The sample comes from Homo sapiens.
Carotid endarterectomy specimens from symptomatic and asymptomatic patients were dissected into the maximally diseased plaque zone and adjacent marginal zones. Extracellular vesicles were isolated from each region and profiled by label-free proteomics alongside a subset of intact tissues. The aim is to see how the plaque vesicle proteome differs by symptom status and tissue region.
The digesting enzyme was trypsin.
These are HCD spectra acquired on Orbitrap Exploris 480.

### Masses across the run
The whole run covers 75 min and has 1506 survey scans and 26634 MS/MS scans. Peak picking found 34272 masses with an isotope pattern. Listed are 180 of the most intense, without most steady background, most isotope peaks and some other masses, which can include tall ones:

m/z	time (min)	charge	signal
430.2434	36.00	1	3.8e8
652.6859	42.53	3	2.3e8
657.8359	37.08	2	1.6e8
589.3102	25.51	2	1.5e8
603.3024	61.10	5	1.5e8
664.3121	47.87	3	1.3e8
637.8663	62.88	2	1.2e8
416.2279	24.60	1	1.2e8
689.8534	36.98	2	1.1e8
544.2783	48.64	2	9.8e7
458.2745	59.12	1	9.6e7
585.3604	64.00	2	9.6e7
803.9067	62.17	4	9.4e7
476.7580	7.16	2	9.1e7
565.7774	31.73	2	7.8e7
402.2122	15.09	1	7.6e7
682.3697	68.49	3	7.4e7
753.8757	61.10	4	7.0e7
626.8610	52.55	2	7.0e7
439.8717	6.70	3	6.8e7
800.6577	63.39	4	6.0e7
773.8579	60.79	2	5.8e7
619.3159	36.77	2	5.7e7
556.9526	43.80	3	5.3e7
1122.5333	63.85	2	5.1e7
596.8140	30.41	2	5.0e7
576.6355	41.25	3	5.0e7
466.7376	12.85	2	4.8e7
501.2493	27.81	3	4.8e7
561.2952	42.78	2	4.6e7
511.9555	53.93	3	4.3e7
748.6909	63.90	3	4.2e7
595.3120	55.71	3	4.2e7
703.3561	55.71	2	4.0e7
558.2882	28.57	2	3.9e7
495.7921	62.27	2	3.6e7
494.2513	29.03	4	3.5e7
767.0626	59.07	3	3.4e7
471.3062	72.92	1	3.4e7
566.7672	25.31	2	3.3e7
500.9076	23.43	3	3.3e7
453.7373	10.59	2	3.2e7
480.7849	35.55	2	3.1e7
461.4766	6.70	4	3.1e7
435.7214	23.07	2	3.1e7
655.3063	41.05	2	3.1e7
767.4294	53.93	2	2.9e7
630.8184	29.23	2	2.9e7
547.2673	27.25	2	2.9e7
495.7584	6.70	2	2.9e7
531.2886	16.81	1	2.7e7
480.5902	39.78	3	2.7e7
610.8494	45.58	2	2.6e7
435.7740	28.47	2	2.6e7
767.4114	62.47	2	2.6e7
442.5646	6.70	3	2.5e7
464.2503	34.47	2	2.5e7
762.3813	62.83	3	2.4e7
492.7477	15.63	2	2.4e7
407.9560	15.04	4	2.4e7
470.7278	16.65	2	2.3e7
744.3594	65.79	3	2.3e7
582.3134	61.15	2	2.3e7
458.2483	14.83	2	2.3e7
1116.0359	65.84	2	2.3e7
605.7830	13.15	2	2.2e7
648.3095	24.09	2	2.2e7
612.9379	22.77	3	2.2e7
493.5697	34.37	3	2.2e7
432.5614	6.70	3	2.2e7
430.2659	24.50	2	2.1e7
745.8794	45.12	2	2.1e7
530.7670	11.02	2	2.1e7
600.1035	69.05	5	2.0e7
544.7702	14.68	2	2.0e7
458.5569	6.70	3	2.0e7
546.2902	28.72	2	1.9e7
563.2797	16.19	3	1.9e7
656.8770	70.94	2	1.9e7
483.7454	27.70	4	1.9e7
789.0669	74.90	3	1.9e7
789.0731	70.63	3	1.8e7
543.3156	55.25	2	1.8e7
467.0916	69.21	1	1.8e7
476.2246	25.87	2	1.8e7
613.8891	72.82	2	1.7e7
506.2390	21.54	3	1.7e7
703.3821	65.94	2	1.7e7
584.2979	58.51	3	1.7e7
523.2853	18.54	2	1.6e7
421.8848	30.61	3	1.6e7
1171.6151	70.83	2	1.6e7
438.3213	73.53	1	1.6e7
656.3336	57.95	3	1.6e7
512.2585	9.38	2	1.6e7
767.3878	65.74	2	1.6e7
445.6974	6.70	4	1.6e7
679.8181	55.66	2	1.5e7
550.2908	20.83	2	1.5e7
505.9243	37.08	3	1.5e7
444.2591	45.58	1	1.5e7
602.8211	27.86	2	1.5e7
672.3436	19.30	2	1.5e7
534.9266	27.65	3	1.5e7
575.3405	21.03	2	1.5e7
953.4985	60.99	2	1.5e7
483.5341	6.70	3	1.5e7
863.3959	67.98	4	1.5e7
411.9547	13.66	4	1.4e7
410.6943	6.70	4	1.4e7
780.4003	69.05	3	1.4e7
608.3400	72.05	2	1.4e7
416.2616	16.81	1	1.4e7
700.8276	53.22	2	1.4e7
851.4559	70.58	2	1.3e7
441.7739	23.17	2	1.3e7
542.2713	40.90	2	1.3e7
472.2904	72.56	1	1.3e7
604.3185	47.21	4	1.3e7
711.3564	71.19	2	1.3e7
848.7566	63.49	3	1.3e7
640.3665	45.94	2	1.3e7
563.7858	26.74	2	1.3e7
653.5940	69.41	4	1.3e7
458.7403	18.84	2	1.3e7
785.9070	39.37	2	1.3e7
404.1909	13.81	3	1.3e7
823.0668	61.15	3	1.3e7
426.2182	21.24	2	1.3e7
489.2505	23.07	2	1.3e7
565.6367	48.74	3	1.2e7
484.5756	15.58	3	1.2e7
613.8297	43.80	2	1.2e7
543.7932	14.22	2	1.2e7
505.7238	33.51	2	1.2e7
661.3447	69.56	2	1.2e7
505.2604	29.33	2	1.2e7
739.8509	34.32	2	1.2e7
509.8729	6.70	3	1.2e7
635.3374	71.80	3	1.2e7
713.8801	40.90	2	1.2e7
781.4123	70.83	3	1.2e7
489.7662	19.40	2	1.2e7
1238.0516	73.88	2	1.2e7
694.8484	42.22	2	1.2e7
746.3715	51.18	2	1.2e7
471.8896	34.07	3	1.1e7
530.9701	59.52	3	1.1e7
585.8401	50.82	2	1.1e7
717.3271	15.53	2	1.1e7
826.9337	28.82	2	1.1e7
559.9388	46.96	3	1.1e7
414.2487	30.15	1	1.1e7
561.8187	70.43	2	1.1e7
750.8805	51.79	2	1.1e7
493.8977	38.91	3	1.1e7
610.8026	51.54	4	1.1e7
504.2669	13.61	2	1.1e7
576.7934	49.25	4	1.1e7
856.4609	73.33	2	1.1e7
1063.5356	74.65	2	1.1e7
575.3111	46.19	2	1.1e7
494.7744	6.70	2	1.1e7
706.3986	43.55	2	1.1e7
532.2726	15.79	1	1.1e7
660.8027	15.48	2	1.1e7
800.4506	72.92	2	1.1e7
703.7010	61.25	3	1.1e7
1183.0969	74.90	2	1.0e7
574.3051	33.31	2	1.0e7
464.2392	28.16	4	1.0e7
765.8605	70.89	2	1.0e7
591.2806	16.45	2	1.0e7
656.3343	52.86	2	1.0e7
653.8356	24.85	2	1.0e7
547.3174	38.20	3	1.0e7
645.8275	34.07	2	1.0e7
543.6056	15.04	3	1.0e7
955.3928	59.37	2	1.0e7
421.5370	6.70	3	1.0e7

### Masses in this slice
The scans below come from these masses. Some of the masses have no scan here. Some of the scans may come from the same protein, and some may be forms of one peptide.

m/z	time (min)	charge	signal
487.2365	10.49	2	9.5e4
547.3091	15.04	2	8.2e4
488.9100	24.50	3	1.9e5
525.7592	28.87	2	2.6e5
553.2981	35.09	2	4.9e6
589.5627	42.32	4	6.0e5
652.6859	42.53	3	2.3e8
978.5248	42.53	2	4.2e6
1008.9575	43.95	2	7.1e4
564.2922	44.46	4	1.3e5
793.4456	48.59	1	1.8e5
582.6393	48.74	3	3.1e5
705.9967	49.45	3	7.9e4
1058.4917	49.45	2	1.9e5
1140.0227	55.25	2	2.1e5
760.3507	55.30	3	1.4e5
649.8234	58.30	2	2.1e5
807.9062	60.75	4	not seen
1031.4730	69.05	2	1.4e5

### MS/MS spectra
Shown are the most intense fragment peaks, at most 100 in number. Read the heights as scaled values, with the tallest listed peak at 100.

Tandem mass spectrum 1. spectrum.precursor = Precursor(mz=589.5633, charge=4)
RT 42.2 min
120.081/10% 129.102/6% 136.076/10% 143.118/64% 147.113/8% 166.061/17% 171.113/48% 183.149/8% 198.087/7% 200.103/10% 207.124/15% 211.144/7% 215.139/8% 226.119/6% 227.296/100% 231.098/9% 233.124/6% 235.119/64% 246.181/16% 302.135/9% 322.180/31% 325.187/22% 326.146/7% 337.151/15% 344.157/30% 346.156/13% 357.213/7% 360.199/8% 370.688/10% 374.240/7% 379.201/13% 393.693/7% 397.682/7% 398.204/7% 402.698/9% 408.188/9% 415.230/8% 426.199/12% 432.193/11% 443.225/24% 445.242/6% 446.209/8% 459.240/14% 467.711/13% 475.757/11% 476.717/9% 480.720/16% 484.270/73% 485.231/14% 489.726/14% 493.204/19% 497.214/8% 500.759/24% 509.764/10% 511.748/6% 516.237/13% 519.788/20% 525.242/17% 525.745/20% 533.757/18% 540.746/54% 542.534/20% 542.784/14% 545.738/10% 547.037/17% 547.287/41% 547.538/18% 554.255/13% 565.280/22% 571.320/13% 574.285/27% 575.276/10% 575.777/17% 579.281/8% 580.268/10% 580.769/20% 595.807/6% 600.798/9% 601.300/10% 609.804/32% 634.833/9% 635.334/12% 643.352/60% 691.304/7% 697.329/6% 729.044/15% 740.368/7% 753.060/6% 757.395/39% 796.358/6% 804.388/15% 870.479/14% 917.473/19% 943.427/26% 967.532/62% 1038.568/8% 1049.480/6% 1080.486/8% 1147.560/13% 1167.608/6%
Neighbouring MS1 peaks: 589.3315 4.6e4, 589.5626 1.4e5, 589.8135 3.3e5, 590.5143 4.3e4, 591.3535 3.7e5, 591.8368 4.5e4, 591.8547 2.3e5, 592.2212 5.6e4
Sequence: VAPEEHPTLLTEAPLNPK[Carboxymethyl]ANR
Confidence in the match: low, 40%
Other possibilities: something else (low, 60%)
From: Actin, aortic smooth muscle (ACTA2, P62736) (or a close relative), if the peptide is right
Labelled peaks: 484.270 y8++, 143.118 a2, 967.532 y8, 643.352 y5, 171.113 b2, 547.287 y19++++ 13C, 757.395 y6, 322.180 y5++, 325.187 internal-PLN, 519.788 y9++, 493.204 internal-PEEH, 547.538 y19++++ 13C2, 547.037 y19++++, 729.044 y19+++, 870.479 y7, 379.201 y6++, 635.334 y11++ 13C, 475.757 y8-NH3++, 370.688 y6-NH3++, 634.833 y11++, 302.135 internal-TEA, 1038.568 y9, 360.199 y3, 398.204 internal-NPK[Carboxymethyl], 691.304 internal-PEEHPT, 740.368 y6-NH3, 1167.608 y10

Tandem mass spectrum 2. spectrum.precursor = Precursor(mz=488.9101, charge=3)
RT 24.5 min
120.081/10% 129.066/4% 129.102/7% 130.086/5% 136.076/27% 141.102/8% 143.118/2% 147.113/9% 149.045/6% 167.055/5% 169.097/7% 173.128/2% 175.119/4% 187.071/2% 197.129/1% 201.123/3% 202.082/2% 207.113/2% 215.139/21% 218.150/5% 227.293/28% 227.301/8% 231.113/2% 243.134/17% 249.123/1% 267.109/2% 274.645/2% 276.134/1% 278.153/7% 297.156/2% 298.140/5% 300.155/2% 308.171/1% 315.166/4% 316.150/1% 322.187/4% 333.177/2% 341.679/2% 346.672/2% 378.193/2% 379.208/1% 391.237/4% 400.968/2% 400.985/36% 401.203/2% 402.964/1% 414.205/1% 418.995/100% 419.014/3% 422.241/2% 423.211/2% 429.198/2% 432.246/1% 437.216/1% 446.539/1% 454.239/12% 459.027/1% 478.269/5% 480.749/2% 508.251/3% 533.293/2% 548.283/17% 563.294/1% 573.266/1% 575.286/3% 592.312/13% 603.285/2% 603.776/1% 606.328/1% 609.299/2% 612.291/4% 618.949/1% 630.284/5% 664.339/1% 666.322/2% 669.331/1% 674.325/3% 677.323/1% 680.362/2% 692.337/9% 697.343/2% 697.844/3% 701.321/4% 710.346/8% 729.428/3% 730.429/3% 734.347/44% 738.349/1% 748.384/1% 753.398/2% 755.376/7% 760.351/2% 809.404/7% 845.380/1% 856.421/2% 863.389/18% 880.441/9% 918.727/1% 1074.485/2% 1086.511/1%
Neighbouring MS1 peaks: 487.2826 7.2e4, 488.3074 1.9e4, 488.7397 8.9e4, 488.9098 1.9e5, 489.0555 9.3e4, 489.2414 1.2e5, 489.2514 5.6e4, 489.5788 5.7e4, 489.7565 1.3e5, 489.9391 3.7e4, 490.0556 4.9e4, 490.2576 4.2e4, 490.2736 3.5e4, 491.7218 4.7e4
Sequence: AGIHETTYNSIMK
Confidence in the match: high, 99%
From: Actin, aortic smooth muscle (ACTA2, P62736) (or a close relative)
Labelled peaks: 136.076 imm(Y), 592.312 y5, 147.113 y1, 692.337 b7-H2O, 710.346 b7, 278.153 y2, 129.102 y1-H2O, 755.376 y6, 478.269 y4, 130.086 y1-NH3, 315.166 internal-NSI, 129.066 b2, 391.237 y3, 612.291 y10++, 575.286 y5-NH3, 508.251 b5, 697.844 y12++ 13C, 603.285 y10-H2O++, 609.299 b6, 346.672 b7-H2O++, 697.343 y12++, 856.421 y7, 1074.485 b10, 378.193 y6++, 297.156 internal-NSI-H2O, 1086.511 y9, 437.216 internal-GIHE, 603.776 y10-NH3++, 738.349 y6-NH3, 379.208 b4, 308.171 internal-GIH

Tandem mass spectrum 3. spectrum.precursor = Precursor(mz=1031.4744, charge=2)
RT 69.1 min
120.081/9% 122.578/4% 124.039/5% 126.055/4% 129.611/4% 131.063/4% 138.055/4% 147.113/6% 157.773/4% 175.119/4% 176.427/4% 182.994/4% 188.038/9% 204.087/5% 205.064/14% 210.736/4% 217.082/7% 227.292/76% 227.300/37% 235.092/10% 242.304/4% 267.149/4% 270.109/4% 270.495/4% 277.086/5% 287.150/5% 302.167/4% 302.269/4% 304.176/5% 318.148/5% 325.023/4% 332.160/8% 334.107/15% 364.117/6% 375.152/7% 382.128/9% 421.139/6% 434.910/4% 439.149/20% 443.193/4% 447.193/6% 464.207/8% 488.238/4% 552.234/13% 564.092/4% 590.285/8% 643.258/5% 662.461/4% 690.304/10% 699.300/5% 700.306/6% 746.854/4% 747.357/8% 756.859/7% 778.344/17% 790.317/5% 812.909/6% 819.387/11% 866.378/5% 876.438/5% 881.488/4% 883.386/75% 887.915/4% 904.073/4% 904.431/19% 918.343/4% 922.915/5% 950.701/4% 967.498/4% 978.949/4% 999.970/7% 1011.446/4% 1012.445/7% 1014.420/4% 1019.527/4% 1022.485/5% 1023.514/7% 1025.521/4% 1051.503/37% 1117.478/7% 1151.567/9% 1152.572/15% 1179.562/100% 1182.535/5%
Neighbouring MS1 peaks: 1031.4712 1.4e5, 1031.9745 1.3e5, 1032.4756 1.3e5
Sequence: FRC[Carbamidomethyl]PETLFQPSFIGM[Oxidation]ES
Confidence in the match: high, 99%
From: Actin, aortic smooth muscle (ACTA2, P62736) (or a close relative)
Labelled peaks: 1179.562 b9, 883.386 y8, 1051.503 b8, 439.149 y4, 904.431 b7, 334.107 internal-GM[Oxidation]E, 205.064 internal-GM[Oxidation], 552.234 y5, 819.387 y8-CH4SO, 235.092 y2, 690.304 b5, 1151.567 a9, 382.128 y3, 120.081 imm(F), 590.285 b9++, 332.160 internal-PSF, 464.207 b3, 1023.514 a8, 217.082 y2-H2O, 375.152 y4-CH4SO, 447.193 internal-IGM[Oxidation]E, 421.139 y4-H2O, 364.117 y3-H2O, 287.150 b2-NH3, 876.438 a7, 318.148 internal-IGM[Oxidation], 304.176 b2, 277.086 internal-M[Oxidation]E, 699.300 y6, 1011.446 y9, 488.238 y5-CH4SO, 746.854 b12-H2O++, 978.949 b16++

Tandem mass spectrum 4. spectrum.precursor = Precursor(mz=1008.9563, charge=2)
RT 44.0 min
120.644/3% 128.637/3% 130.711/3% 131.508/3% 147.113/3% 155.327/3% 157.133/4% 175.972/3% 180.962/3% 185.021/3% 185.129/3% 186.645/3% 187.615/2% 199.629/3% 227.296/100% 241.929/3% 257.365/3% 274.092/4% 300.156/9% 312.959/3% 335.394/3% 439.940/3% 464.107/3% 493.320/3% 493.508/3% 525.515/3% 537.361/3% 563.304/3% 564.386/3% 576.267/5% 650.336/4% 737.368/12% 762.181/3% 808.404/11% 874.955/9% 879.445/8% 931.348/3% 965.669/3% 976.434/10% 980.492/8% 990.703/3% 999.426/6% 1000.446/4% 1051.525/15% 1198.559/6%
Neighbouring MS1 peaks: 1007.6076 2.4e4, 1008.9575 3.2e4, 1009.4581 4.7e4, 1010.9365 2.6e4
Sequence: ALDFENEM[Oxidation]ATAASSSSLEK
Confidence in the match: high, 99%
From: Actin, aortic smooth muscle (ACTA2, P62736) (or a close relative)
Labelled peaks: 1051.525 y11, 737.368 y7, 808.404 y8, 300.156 b3, 980.492 y10, 879.445 y9, 1198.559 y12, 576.267 b5, 1000.446 prec-NH3++, 650.336 y6, 157.133 a2, 185.129 b2, 147.113 y1, 563.304 y5

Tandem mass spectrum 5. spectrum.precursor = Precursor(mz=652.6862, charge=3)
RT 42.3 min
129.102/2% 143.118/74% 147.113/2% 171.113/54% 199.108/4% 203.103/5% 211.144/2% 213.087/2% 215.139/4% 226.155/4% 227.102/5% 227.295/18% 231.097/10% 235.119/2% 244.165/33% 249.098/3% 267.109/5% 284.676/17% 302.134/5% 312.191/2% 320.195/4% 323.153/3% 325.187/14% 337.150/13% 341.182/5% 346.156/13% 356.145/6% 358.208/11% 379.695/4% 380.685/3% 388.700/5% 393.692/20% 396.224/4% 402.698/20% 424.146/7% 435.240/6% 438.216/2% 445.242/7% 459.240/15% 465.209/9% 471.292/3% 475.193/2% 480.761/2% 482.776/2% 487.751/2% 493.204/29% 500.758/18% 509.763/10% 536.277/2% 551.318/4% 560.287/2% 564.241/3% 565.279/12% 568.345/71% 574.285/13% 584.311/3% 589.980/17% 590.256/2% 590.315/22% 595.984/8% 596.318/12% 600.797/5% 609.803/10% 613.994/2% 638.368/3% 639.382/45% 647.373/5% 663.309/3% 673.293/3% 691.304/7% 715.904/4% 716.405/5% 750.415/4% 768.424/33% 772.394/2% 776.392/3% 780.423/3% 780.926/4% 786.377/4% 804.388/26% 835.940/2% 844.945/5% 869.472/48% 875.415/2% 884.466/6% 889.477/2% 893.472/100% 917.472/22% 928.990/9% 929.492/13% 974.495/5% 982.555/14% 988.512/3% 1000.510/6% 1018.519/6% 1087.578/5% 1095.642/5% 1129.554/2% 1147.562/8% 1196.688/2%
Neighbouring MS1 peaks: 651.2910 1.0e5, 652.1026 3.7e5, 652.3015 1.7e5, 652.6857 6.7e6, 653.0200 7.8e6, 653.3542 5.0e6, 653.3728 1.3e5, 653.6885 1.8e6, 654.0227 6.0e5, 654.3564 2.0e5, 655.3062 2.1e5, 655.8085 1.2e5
Sequence: VAPEEHPTLLTEAPLNPK
Confidence in the match: high, 99%
From: Actin, aortic smooth muscle (ACTA2, P62736) (or a close relative)
Labelled peaks: 893.472 y16++, 143.118 a2, 568.345 y5, 171.113 b2, 869.472 y8, 639.382 y6, 244.165 y2, 768.424 y7, 493.204 internal-PEEH, 284.676 y5++, 325.187 internal-PLN, 982.555 y9, 929.492 y17++ 13C, 596.318 y16+++ 13C, 358.208 y3, 231.097 internal-TE, 928.990 y17++, 465.209 internal-EHPT, 595.984 y16+++, 691.304 internal-PEEHPT, 884.466 y16-H2O++, 435.240 y8++, 356.145 internal-PEE, 1095.642 y10, 267.109 internal-EH, 227.102 internal-PE, 647.373 y12++, 203.103 internal-TE-CO, 974.495 b9, 1087.578 b10, 341.182 y3-NH3, 716.405 y13++ 13C, 844.945 y15++, 302.134 internal-TEA, 750.415 y7-H2O, 780.926 y14++ 13C, 396.224 internal-APLN, 551.318 y5-NH3, 715.904 y13++, 226.155 y2-H2O, 320.195 y6++, 215.139 internal-TL, 199.108 internal-PT, 471.292 y4, 323.153 b6-H2O++, 663.309 b6, 780.423 y14++, 380.685 b7++, 638.368 y12-H2O++, 249.098 internal-EH-H2O, 129.102 y1-H2O, 835.940 y15-H2O++, 147.113 y1, 213.087 internal-TE-H2O, 211.144 internal-PL, 590.256 internal-PEEHP, 482.776 y9-H2O++, 235.119 internal-HP, 1196.688 y11, 487.751 b9++, 312.191 internal-PTL

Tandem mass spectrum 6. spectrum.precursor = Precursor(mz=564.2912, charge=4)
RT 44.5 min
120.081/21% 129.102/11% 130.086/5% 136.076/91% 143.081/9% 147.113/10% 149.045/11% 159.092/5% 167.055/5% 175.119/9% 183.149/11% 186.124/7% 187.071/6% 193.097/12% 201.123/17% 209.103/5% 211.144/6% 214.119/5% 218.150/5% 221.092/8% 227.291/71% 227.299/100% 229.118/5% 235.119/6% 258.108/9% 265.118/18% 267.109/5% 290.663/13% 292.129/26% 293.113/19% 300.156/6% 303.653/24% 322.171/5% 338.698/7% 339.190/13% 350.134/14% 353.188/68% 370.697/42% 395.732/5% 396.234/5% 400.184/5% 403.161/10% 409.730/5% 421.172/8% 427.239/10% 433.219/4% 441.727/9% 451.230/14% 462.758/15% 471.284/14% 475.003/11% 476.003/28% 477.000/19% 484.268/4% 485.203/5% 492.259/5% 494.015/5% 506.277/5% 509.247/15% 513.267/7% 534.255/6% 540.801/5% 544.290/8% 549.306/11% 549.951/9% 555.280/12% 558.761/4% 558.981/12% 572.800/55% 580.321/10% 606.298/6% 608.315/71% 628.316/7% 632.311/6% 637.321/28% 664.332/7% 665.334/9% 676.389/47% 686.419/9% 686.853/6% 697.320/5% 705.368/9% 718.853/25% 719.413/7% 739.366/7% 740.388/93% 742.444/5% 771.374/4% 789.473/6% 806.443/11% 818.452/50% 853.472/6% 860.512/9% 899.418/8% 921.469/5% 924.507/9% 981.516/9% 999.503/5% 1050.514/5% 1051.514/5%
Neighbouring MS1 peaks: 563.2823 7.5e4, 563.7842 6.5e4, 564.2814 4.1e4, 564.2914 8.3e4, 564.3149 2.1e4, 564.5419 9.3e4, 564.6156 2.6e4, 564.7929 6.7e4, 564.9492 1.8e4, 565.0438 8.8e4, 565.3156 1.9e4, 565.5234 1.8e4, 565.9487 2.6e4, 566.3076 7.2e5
Sequence: GVTHNVPIYEGYALPHAIM[Oxidation]R
Confidence in the match: high, 99%
From: Actin, aortic smooth muscle (ACTA2, P62736) (or a close relative)
Labelled peaks: 740.388 y6, 136.076 imm(Y), 608.315 b6, 353.188 b7++, 572.800 y10++, 818.452 b8, 676.389 y6-CH4SO, 370.697 y6++, 637.321 y11++, 292.129 internal-GYA, 718.853 y12++, 293.113 internal-YE, 265.118 internal-YE-CO, 201.123 internal-VT, 509.247 b5, 462.758 y8++, 350.134 internal-YEG, 193.097 internal-GY-CO, 183.149 internal-PI-CO, 129.102 a2, 580.321 a6, 427.239 y7++, 175.119 y1, 860.512 y8-CH4SO, 924.507 y8, 981.516 b9, 705.368 b7, 221.092 internal-GY, 421.172 internal-EGYA, 544.290 y9++, 186.124 internal-NV-CO, 338.698 y6-CH4SO++, 628.316 y11-H2O++, 686.853 y12-CH4SO++, 211.144 internal-PI, 853.472 y7, 789.473 y7-CH4SO, 187.071 internal-EG, 235.119 internal-PH, 921.469 y16-H2O++, 506.277 y4, 214.119 internal-NV, 540.801 y10-CH4SO++, 322.171 y5++, 409.730 b8++, 209.103 internal-HA

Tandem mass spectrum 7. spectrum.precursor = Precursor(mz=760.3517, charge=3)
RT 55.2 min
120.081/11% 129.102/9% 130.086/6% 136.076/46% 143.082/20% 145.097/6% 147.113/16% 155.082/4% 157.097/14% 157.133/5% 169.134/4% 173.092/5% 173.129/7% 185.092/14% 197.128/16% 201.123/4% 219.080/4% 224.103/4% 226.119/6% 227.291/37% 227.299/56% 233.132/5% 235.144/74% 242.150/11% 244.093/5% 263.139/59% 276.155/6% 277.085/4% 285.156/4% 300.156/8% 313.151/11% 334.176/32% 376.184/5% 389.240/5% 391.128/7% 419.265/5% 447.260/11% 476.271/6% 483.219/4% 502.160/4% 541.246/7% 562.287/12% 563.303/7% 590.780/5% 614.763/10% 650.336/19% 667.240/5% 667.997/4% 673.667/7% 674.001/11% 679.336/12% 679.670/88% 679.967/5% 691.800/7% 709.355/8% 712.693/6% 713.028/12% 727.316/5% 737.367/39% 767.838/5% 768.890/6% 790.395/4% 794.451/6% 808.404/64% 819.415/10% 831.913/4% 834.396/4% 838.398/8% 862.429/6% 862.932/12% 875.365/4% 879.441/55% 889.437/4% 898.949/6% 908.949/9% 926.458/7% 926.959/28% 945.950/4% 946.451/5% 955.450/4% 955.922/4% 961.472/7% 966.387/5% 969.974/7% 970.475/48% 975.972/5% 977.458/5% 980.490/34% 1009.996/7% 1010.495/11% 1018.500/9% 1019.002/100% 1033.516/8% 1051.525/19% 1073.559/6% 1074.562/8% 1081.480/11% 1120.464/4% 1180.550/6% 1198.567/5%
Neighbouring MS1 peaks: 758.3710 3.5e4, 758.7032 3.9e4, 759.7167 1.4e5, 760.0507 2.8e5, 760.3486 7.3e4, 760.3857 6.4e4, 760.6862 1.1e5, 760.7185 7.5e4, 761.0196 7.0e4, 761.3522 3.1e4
Relative to scan 4, this peptide measures about 262.14 Da heavier. Recurring here: that scan's y5, y6, y7, y8, y9, y10, y11 and y12. Moved by the same mass: scan 4's b2 to 447.260 (b4 here), b3 to 562.287 (b5 here), b5 to 838.398 (b7 here).
Sequence: YVALDFENEM[Oxidation]ATAASSSSLEK
Confidence in the match: high, 99%
From: Actin, aortic smooth muscle (ACTA2, P62736) (or a close relative)
Labelled peaks: 235.144 a2, 808.404 y8, 263.139 b2, 879.441 y9, 136.076 imm(Y), 737.367 y7, 980.490 y10, 334.176 b3, 143.082 internal-AA, 650.336 y6, 1051.525 y11, 147.113 y1, 562.287 b5, 1081.480 b9, 447.260 b4, 120.081 imm(F), 129.102 y1-H2O, 300.156 internal-ALD, 838.398 b7, 1033.516 y11-H2O, 709.355 b6, 391.128 internal-NEM[Oxidation], 563.303 y5, 173.129 internal-SL-CO, 276.155 y2, 130.086 y1-NH3, 1180.550 y12-H2O, 476.271 y4, 145.097 internal-AT-CO, 173.092 internal-AT, 389.240 y3, 419.265 a4, 244.093 internal-EN, 376.184 internal-LDF, 590.780 y12-H2O++, 1198.567 y12, 219.080 internal-M[Oxidation]A, 790.395 y8-H2O, 277.085 internal-EM[Oxidation], 201.123 internal-SL, 155.082 internal-AT-H2O

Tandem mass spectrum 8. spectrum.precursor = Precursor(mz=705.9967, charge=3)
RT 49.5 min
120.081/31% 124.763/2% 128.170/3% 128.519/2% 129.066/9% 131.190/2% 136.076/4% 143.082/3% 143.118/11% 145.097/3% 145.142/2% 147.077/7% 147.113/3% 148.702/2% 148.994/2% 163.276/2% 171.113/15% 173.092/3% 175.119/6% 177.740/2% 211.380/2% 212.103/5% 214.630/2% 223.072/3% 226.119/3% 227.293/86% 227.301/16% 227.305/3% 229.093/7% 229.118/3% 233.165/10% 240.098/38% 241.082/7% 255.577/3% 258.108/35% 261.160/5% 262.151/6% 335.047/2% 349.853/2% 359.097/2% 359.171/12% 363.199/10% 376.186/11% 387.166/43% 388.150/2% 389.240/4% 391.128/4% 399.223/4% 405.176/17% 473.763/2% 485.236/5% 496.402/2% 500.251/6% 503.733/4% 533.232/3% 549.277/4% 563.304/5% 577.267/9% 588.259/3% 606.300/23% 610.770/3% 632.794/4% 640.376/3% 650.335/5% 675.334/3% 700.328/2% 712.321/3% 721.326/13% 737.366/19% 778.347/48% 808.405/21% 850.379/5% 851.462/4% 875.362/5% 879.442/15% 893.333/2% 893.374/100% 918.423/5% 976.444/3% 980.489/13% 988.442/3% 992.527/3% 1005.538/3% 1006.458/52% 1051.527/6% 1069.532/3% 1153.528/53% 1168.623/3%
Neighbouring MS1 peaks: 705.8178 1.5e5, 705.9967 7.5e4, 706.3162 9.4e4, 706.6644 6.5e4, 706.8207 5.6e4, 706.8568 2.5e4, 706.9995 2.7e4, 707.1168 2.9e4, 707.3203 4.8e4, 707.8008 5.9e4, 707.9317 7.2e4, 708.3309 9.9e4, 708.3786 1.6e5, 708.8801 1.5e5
Against scan 4, the neutral mass is about 99.07 Da heavier. Recurring here: that scan's y1, y5, y6, y7, y8, y9, y10 and y11. Shifted by that mass: that scan's b3 to 399.223 (b4 here), b5 to 675.334 (b6 here).
Sequence: VALDFENEM[Oxidation]ATAASSSSLEK
Confidence in the match: high, 99%
From: Actin, aortic smooth muscle (ACTA2, P62736) (or a close relative)
Labelled peaks: 120.081 imm(F), 808.405 y8, 737.366 y7, 171.113 b2, 879.442 y9, 980.489 y10, 721.326 y14++, 143.118 a2, 1051.527 y11, 563.304 y5, 850.379 y16-H2O++, 650.335 y6, 918.423 b8, 389.240 y3, 399.223 b4, 147.113 y1, 712.321 y14-H2O++, 675.334 b6, 700.328 prec-NH3+++

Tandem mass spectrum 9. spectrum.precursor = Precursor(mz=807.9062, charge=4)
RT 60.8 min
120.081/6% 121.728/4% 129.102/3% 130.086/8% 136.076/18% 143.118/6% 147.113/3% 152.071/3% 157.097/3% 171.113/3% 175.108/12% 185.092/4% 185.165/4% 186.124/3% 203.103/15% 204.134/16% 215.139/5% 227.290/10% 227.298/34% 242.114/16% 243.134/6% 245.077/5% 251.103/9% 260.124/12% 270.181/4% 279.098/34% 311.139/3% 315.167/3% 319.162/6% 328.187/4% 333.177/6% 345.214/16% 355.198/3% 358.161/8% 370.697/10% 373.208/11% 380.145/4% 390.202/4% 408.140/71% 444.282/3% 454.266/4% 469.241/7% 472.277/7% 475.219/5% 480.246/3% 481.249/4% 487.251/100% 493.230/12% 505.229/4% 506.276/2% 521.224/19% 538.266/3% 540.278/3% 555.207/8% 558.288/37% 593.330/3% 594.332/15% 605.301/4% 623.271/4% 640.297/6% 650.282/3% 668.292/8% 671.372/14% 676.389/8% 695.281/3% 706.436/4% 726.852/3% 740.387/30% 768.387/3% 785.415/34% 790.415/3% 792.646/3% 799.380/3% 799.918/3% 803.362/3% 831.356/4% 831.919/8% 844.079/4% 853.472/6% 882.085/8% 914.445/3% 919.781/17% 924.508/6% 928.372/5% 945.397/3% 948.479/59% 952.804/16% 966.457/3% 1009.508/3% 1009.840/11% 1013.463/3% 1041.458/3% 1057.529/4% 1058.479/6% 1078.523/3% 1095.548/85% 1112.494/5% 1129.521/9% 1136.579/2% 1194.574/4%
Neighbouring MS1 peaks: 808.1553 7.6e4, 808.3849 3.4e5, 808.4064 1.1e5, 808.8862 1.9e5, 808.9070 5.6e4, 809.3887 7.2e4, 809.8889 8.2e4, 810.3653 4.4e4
Sequence: unknown

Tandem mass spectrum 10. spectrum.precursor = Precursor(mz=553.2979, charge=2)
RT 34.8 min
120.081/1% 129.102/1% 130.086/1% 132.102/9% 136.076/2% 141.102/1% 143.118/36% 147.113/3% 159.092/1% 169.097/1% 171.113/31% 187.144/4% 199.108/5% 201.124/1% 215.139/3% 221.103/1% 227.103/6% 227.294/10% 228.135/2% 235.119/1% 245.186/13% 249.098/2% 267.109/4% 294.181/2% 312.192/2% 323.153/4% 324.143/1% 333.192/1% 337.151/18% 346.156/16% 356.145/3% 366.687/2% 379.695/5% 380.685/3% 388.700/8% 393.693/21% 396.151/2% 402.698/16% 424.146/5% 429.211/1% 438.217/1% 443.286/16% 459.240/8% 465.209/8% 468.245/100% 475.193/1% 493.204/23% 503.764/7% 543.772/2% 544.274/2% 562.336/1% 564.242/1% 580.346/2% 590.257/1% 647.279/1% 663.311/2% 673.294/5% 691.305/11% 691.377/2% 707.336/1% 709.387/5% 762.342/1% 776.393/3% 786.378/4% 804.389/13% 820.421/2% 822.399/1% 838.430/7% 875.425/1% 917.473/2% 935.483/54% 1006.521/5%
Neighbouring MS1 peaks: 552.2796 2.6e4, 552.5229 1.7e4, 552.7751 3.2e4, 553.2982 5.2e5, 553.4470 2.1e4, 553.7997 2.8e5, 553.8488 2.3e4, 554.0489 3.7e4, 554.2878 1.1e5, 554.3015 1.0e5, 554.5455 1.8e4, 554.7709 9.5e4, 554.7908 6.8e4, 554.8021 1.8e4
Compared with scan 5, the neutral mass is about 850.46 Da lighter. Recurring here: that scan's b2, b6 and b7++. Shifted by that mass, divided by the ion's charge: scan 5's y9 to 132.102 (y1 here), y10 to 245.186 (y2 here), y16++ to 468.245 (y8++ here), y17++ to 503.764 (y9++ here).
Sequence: VAPEEHPTLL
Confidence in the match: high, 99%
From: Actin, aortic smooth muscle (ACTA2, P62736) (or a close relative)
Labelled peaks: 468.245 y8++, 935.483 y8, 143.118 a2, 171.113 b2, 493.204 internal-PEEH, 443.286 y4, 245.186 y2, 691.305 internal-PEEHPT, 132.102 y1, 459.240 y8-H2O++, 465.209 internal-EHPT, 838.430 y7, 503.764 y9++, 227.103 internal-PE, 199.108 internal-PT, 709.387 y6, 1006.521 y9, 323.153 b6-H2O++, 187.144 internal-TL-CO, 267.109 internal-EH, 215.139 internal-TL, 380.685 b7++, 356.145 internal-PEE, 917.473 y8-H2O, 249.098 internal-EH-H2O, 580.346 y5, 294.181 internal-PTL-H2O, 312.192 internal-PTL, 396.151 internal-EEH, 820.421 y7-H2O, 691.377 y6-H2O, 663.311 b6, 235.119 internal-HP, 590.257 internal-PEEHP, 141.102 internal-AP-CO, 169.097 internal-AP, 562.336 y5-H2O

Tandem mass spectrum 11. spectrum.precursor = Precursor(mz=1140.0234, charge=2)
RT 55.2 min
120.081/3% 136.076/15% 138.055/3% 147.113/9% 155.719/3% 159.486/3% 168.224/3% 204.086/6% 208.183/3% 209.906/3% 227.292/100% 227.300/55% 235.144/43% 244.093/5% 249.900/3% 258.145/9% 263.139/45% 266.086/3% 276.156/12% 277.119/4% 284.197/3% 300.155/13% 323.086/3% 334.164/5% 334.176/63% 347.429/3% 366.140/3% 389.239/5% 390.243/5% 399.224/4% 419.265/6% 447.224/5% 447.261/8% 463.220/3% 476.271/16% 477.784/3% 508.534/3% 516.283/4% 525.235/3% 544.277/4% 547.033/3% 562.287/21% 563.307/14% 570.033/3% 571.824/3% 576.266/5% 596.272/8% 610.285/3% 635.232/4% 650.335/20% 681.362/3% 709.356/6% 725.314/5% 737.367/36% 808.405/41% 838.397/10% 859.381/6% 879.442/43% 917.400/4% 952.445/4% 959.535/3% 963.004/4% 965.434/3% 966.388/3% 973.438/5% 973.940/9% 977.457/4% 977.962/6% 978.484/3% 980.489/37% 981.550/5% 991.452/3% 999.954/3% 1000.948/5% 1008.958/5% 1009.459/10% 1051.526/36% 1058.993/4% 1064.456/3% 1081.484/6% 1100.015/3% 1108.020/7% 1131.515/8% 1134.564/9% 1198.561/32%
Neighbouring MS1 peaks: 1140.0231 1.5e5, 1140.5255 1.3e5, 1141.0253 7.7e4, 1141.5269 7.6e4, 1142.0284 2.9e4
The same neutral mass as scan 7, at another charge and at about the same time. Recurring here: scan 7's y5, y6, y7, y8, y9, y10, y11 and y12.
Sequence: YVALDFENEM[Oxidation]ATAASSSSLEK
Confidence in the match: high, 99%
From: Actin, aortic smooth muscle (ACTA2, P62736) (or a close relative)
Labelled peaks: 334.176 b3, 263.139 b2, 879.442 y9, 235.144 a2, 808.405 y8, 980.489 y10, 1051.526 y11, 737.367 y7, 1198.561 y12, 562.287 b5, 650.335 y6, 476.271 y4, 136.076 imm(Y), 563.307 y5, 300.155 internal-ALD, 276.156 y2, 1009.459 y19++ 13C, 838.397 b7, 1134.564 y12-CH4SO, 973.940 y18++ 13C, 258.145 y2-H2O, 147.113 y1, 447.261 b4, 1131.515 prec-NH3++, 1108.020 prec-CH4SO++, 709.356 b6, 1081.484 b9, 859.381 y16++, 419.265 a4, 1008.958 y19++, 447.224 internal-ALDF, 389.239 y3, 973.438 y18++, 244.093 internal-EN, 277.119 internal-FE, 399.224 internal-VALD, 544.277 b5-H2O, 952.445 b8, 1064.456 b9-NH3, 999.954 y19-H2O++, 284.197 internal-VAL, 681.362 a6, 120.081 imm(F)

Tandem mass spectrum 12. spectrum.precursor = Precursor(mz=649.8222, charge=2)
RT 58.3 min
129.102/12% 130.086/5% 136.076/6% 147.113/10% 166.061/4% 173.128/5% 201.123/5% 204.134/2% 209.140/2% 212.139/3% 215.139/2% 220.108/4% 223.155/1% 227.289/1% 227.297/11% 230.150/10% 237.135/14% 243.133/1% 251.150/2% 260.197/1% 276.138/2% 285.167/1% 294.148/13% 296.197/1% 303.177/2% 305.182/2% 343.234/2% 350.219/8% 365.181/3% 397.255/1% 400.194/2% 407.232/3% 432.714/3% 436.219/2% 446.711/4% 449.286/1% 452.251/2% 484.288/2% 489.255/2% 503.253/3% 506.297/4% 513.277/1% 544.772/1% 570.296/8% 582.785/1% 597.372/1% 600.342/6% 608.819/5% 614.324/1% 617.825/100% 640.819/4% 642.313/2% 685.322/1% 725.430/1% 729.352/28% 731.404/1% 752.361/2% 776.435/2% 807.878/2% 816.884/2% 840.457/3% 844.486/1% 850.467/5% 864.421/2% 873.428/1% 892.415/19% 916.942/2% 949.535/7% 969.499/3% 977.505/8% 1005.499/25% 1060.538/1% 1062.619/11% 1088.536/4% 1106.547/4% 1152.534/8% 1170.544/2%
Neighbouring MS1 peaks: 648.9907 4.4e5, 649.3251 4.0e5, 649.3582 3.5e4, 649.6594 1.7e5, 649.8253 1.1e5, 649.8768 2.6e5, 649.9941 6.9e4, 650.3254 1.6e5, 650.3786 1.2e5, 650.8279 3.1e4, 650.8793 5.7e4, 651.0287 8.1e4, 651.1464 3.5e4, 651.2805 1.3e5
Sequence: AGRDLTDYLM[Oxidation]K
Confidence in the match: high, 99%
From: Actin, aortic smooth muscle (ACTA2, P62736) (or a close relative)
Labelled peaks: 617.825 prec-CH4SO++, 729.352 b7, 1005.499 b9, 892.415 b8, 294.148 y2, 129.102 y1-H2O, 230.150 y2-CH4SO, 147.113 y1, 977.505 a9, 570.296 y4, 1152.534 b10, 136.076 imm(Y), 130.086 y1-NH3, 446.711 b8++, 1088.536 b10-CH4SO, 506.297 y4-CH4SO, 640.819 prec-H2O++, 365.181 b7++, 407.232 y3, 503.253 b9++, 276.138 y2-H2O, 400.194 b4, 343.234 y3-CH4SO, 864.421 a8, 614.324 b6, 685.322 y5, 285.167 b3, 513.277 b5

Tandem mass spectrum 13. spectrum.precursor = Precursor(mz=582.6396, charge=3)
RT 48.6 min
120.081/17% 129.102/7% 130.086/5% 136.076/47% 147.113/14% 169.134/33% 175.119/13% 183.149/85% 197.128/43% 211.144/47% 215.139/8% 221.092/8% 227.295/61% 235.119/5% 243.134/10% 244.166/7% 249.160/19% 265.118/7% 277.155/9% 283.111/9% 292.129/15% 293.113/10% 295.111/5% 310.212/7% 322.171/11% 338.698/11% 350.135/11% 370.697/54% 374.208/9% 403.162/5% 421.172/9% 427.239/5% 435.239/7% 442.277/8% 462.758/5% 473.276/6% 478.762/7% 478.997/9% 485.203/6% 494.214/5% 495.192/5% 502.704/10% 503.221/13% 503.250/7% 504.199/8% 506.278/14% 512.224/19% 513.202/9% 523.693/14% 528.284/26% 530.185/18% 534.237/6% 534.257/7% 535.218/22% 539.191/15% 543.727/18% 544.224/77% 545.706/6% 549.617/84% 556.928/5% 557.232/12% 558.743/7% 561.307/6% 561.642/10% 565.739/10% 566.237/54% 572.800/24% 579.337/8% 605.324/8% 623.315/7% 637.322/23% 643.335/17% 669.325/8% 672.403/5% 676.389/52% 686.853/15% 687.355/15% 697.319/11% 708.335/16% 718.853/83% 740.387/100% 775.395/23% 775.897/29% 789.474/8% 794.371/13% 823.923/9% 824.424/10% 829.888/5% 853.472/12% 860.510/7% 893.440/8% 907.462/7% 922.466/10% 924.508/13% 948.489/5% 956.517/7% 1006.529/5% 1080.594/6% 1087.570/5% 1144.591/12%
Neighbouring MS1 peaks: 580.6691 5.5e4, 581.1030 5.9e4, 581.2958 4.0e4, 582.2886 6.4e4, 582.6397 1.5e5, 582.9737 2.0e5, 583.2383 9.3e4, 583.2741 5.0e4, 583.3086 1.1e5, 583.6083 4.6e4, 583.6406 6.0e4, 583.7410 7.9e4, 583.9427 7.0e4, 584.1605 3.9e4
Relative to scan 6, the neutral mass is about 508.24 Da lighter. Recurring here: scan 6's y6++, y7, y7++, y8, y8++, y10++, y11++ and y12++. Shifted by that mass: scan 6's b7 to 197.128 (b2 here), b8 to 310.212 (b3 here), b9 to 473.276 (b4 here).
Sequence: VPIYEGYALPHAIM[Oxidation]R
Confidence in the match: high, 99%
From: Actin, aortic smooth muscle (ACTA2, P62736) (or a close relative)
Labelled peaks: 740.387 y6, 549.617 y14+++, 718.853 y12++, 370.697 y6++, 676.389 y6-CH4SO, 136.076 imm(Y), 197.128 b2, 169.134 a2, 775.897 y13++ 13C, 572.800 y10++, 637.322 y11++, 775.395 y13++, 643.335 y5, 687.355 y12-CH4SO++ 13C, 292.129 internal-GYA, 686.853 y12-CH4SO++, 506.278 y4, 924.508 y8, 175.119 y1, 853.472 y7, 1144.591 y10, 322.171 y5++, 338.698 y6-CH4SO++, 350.135 internal-YEG, 561.642 prec-CH4SO+++ 13C, 824.424 y14++ 13C, 421.172 internal-EGYA, 374.208 internal-PIY, 513.202 internal-YEGY, 823.923 y14++, 442.277 y4-CH4SO, 605.324 y11-CH4SO++, 893.440 b8, 789.474 y7-CH4SO, 579.337 y5-CH4SO, 310.212 b3, 860.510 y8-CH4SO, 435.239 y3, 503.250 internal-PIYE, 473.276 b4, 561.307 prec-CH4SO+++, 1080.594 y10-CH4SO, 427.239 y7++, 462.758 y8++, 1006.529 b9, 1087.570 y9

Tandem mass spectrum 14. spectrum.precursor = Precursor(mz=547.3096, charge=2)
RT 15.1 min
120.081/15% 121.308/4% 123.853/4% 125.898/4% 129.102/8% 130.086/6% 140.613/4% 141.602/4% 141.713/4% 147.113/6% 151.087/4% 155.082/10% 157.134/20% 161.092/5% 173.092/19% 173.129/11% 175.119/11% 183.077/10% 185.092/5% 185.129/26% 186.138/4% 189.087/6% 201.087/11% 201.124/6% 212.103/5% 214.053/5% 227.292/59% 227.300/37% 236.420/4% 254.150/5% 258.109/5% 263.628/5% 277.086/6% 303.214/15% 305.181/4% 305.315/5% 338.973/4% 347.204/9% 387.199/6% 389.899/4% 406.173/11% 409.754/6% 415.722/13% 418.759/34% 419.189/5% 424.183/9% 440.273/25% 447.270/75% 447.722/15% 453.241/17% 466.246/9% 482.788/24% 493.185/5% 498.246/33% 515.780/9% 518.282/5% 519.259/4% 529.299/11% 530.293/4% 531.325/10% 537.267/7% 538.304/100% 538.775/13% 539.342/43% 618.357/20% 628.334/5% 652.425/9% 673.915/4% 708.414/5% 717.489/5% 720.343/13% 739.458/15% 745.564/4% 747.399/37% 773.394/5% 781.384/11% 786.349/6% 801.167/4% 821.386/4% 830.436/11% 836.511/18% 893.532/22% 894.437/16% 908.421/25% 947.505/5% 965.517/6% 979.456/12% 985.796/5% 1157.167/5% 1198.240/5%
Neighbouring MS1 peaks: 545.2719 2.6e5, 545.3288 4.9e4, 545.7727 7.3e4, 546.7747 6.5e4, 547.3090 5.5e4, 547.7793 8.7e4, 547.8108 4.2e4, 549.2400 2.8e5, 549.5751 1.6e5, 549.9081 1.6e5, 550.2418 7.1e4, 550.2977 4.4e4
Sequence: EAGPSIVHRK
Confidence in the match: high, 99%
From: Actin, aortic smooth muscle (ACTA2, P62736) (or a close relative)
Labelled peaks: 538.304 prec-H2O++, 447.270 y8++, 539.342 y4, 418.759 y7++, 440.273 y3, 482.788 y9++, 893.532 y8, 173.092 a2, 836.511 y7, 739.458 y6, 303.214 y2, 173.129 internal-SI-CO, 201.087 b2, 183.077 b2-H2O, 155.082 internal-GP, 424.183 b5-H2O, 652.425 y5, 129.102 y1-H2O, 537.267 b6-H2O, 130.086 y1-NH3, 387.199 b8-H2O++, 409.754 y7-H2O++, 201.124 internal-SI, 147.113 y1, 258.109 b3, 185.092 internal-PS, 773.394 b8-H2O, 947.505 b9

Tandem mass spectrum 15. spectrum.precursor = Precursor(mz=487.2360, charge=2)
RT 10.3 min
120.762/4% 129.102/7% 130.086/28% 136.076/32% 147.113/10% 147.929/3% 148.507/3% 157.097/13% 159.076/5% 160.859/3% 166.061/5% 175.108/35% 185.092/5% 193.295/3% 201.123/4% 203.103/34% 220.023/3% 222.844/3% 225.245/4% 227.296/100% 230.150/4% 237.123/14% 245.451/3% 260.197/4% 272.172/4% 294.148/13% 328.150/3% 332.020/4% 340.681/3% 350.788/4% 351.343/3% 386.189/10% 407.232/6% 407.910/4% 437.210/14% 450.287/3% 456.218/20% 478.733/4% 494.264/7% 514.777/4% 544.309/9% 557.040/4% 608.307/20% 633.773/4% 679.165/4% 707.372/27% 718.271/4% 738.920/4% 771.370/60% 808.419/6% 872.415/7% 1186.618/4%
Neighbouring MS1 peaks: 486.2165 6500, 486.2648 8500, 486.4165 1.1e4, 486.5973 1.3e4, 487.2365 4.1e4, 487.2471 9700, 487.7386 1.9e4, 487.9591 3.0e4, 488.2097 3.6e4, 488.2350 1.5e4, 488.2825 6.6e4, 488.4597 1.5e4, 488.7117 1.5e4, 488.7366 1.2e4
Sequence: TTYNSIM[Oxidation]K
Confidence in the match: high, 99%
From: Actin, aortic smooth muscle (ACTA2, P62736) (or a close relative)
Labelled peaks: 771.370 y6, 175.108 a2, 203.103 b2, 136.076 imm(Y), 130.086 y1-NH3, 707.372 y6-CH4SO, 608.307 y5, 294.148 y2, 386.189 y6++, 147.113 y1, 544.309 y5-CH4SO, 494.264 y4, 872.415 y7, 129.102 y1-H2O, 808.419 y7-CH4SO, 407.232 y3, 185.092 b2-H2O, 230.150 y2-CH4SO, 201.123 internal-SI

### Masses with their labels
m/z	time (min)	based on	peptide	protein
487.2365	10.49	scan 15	TTYNSIM[Oxidation]K	ACTA2 (or a close relative)
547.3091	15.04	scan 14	EAGPSIVHRK	ACTA2 (or a close relative)
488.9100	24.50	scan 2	AGIHETTYNSIMK	ACTA2 (or a close relative)
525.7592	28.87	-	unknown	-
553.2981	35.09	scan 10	VAPEEHPTLL	ACTA2 (or a close relative)
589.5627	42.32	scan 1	VAPEEHPTLLTEAPLNPK[Carboxymethyl]ANR (only a guess)	ACTA2 (or a close relative), if the peptide is right
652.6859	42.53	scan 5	VAPEEHPTLLTEAPLNPK	ACTA2 (or a close relative)
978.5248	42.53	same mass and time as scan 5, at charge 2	VAPEEHPTLLTEAPLNPK	ACTA2 (or a close relative)
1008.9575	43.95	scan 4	ALDFENEM[Oxidation]ATAASSSSLEK	ACTA2 (or a close relative)
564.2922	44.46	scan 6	GVTHNVPIYEGYALPHAIM[Oxidation]R	ACTA2 (or a close relative)
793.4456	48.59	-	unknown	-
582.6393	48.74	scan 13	VPIYEGYALPHAIM[Oxidation]R	ACTA2 (or a close relative)
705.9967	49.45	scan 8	VALDFENEM[Oxidation]ATAASSSSLEK	ACTA2 (or a close relative)
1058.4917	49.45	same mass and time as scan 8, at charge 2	VALDFENEM[Oxidation]ATAASSSSLEK	ACTA2 (or a close relative)
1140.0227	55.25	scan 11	YVALDFENEM[Oxidation]ATAASSSSLEK	ACTA2 (or a close relative)
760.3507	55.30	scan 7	YVALDFENEM[Oxidation]ATAASSSSLEK	ACTA2 (or a close relative)
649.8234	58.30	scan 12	AGRDLTDYLM[Oxidation]K	ACTA2 (or a close relative)
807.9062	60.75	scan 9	unknown	-
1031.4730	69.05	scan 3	FRC[Carbamidomethyl]PETLFQPSFIGM[Oxidation]ES	ACTA2 (or a close relative)

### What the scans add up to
- Scans 2, 3, 4, 5, 6, 7, 8, 10, 11, 12, 13, 14 and 15: 12 peptides of Actin, aortic smooth muscle (ACTA2, P62736). These scans cover residues 98-115, 160-179, 183-193, 220-240, 257-286 and 366-375 of its 377 residues. Each could also come from a close relative. Scan 1 may belong here too.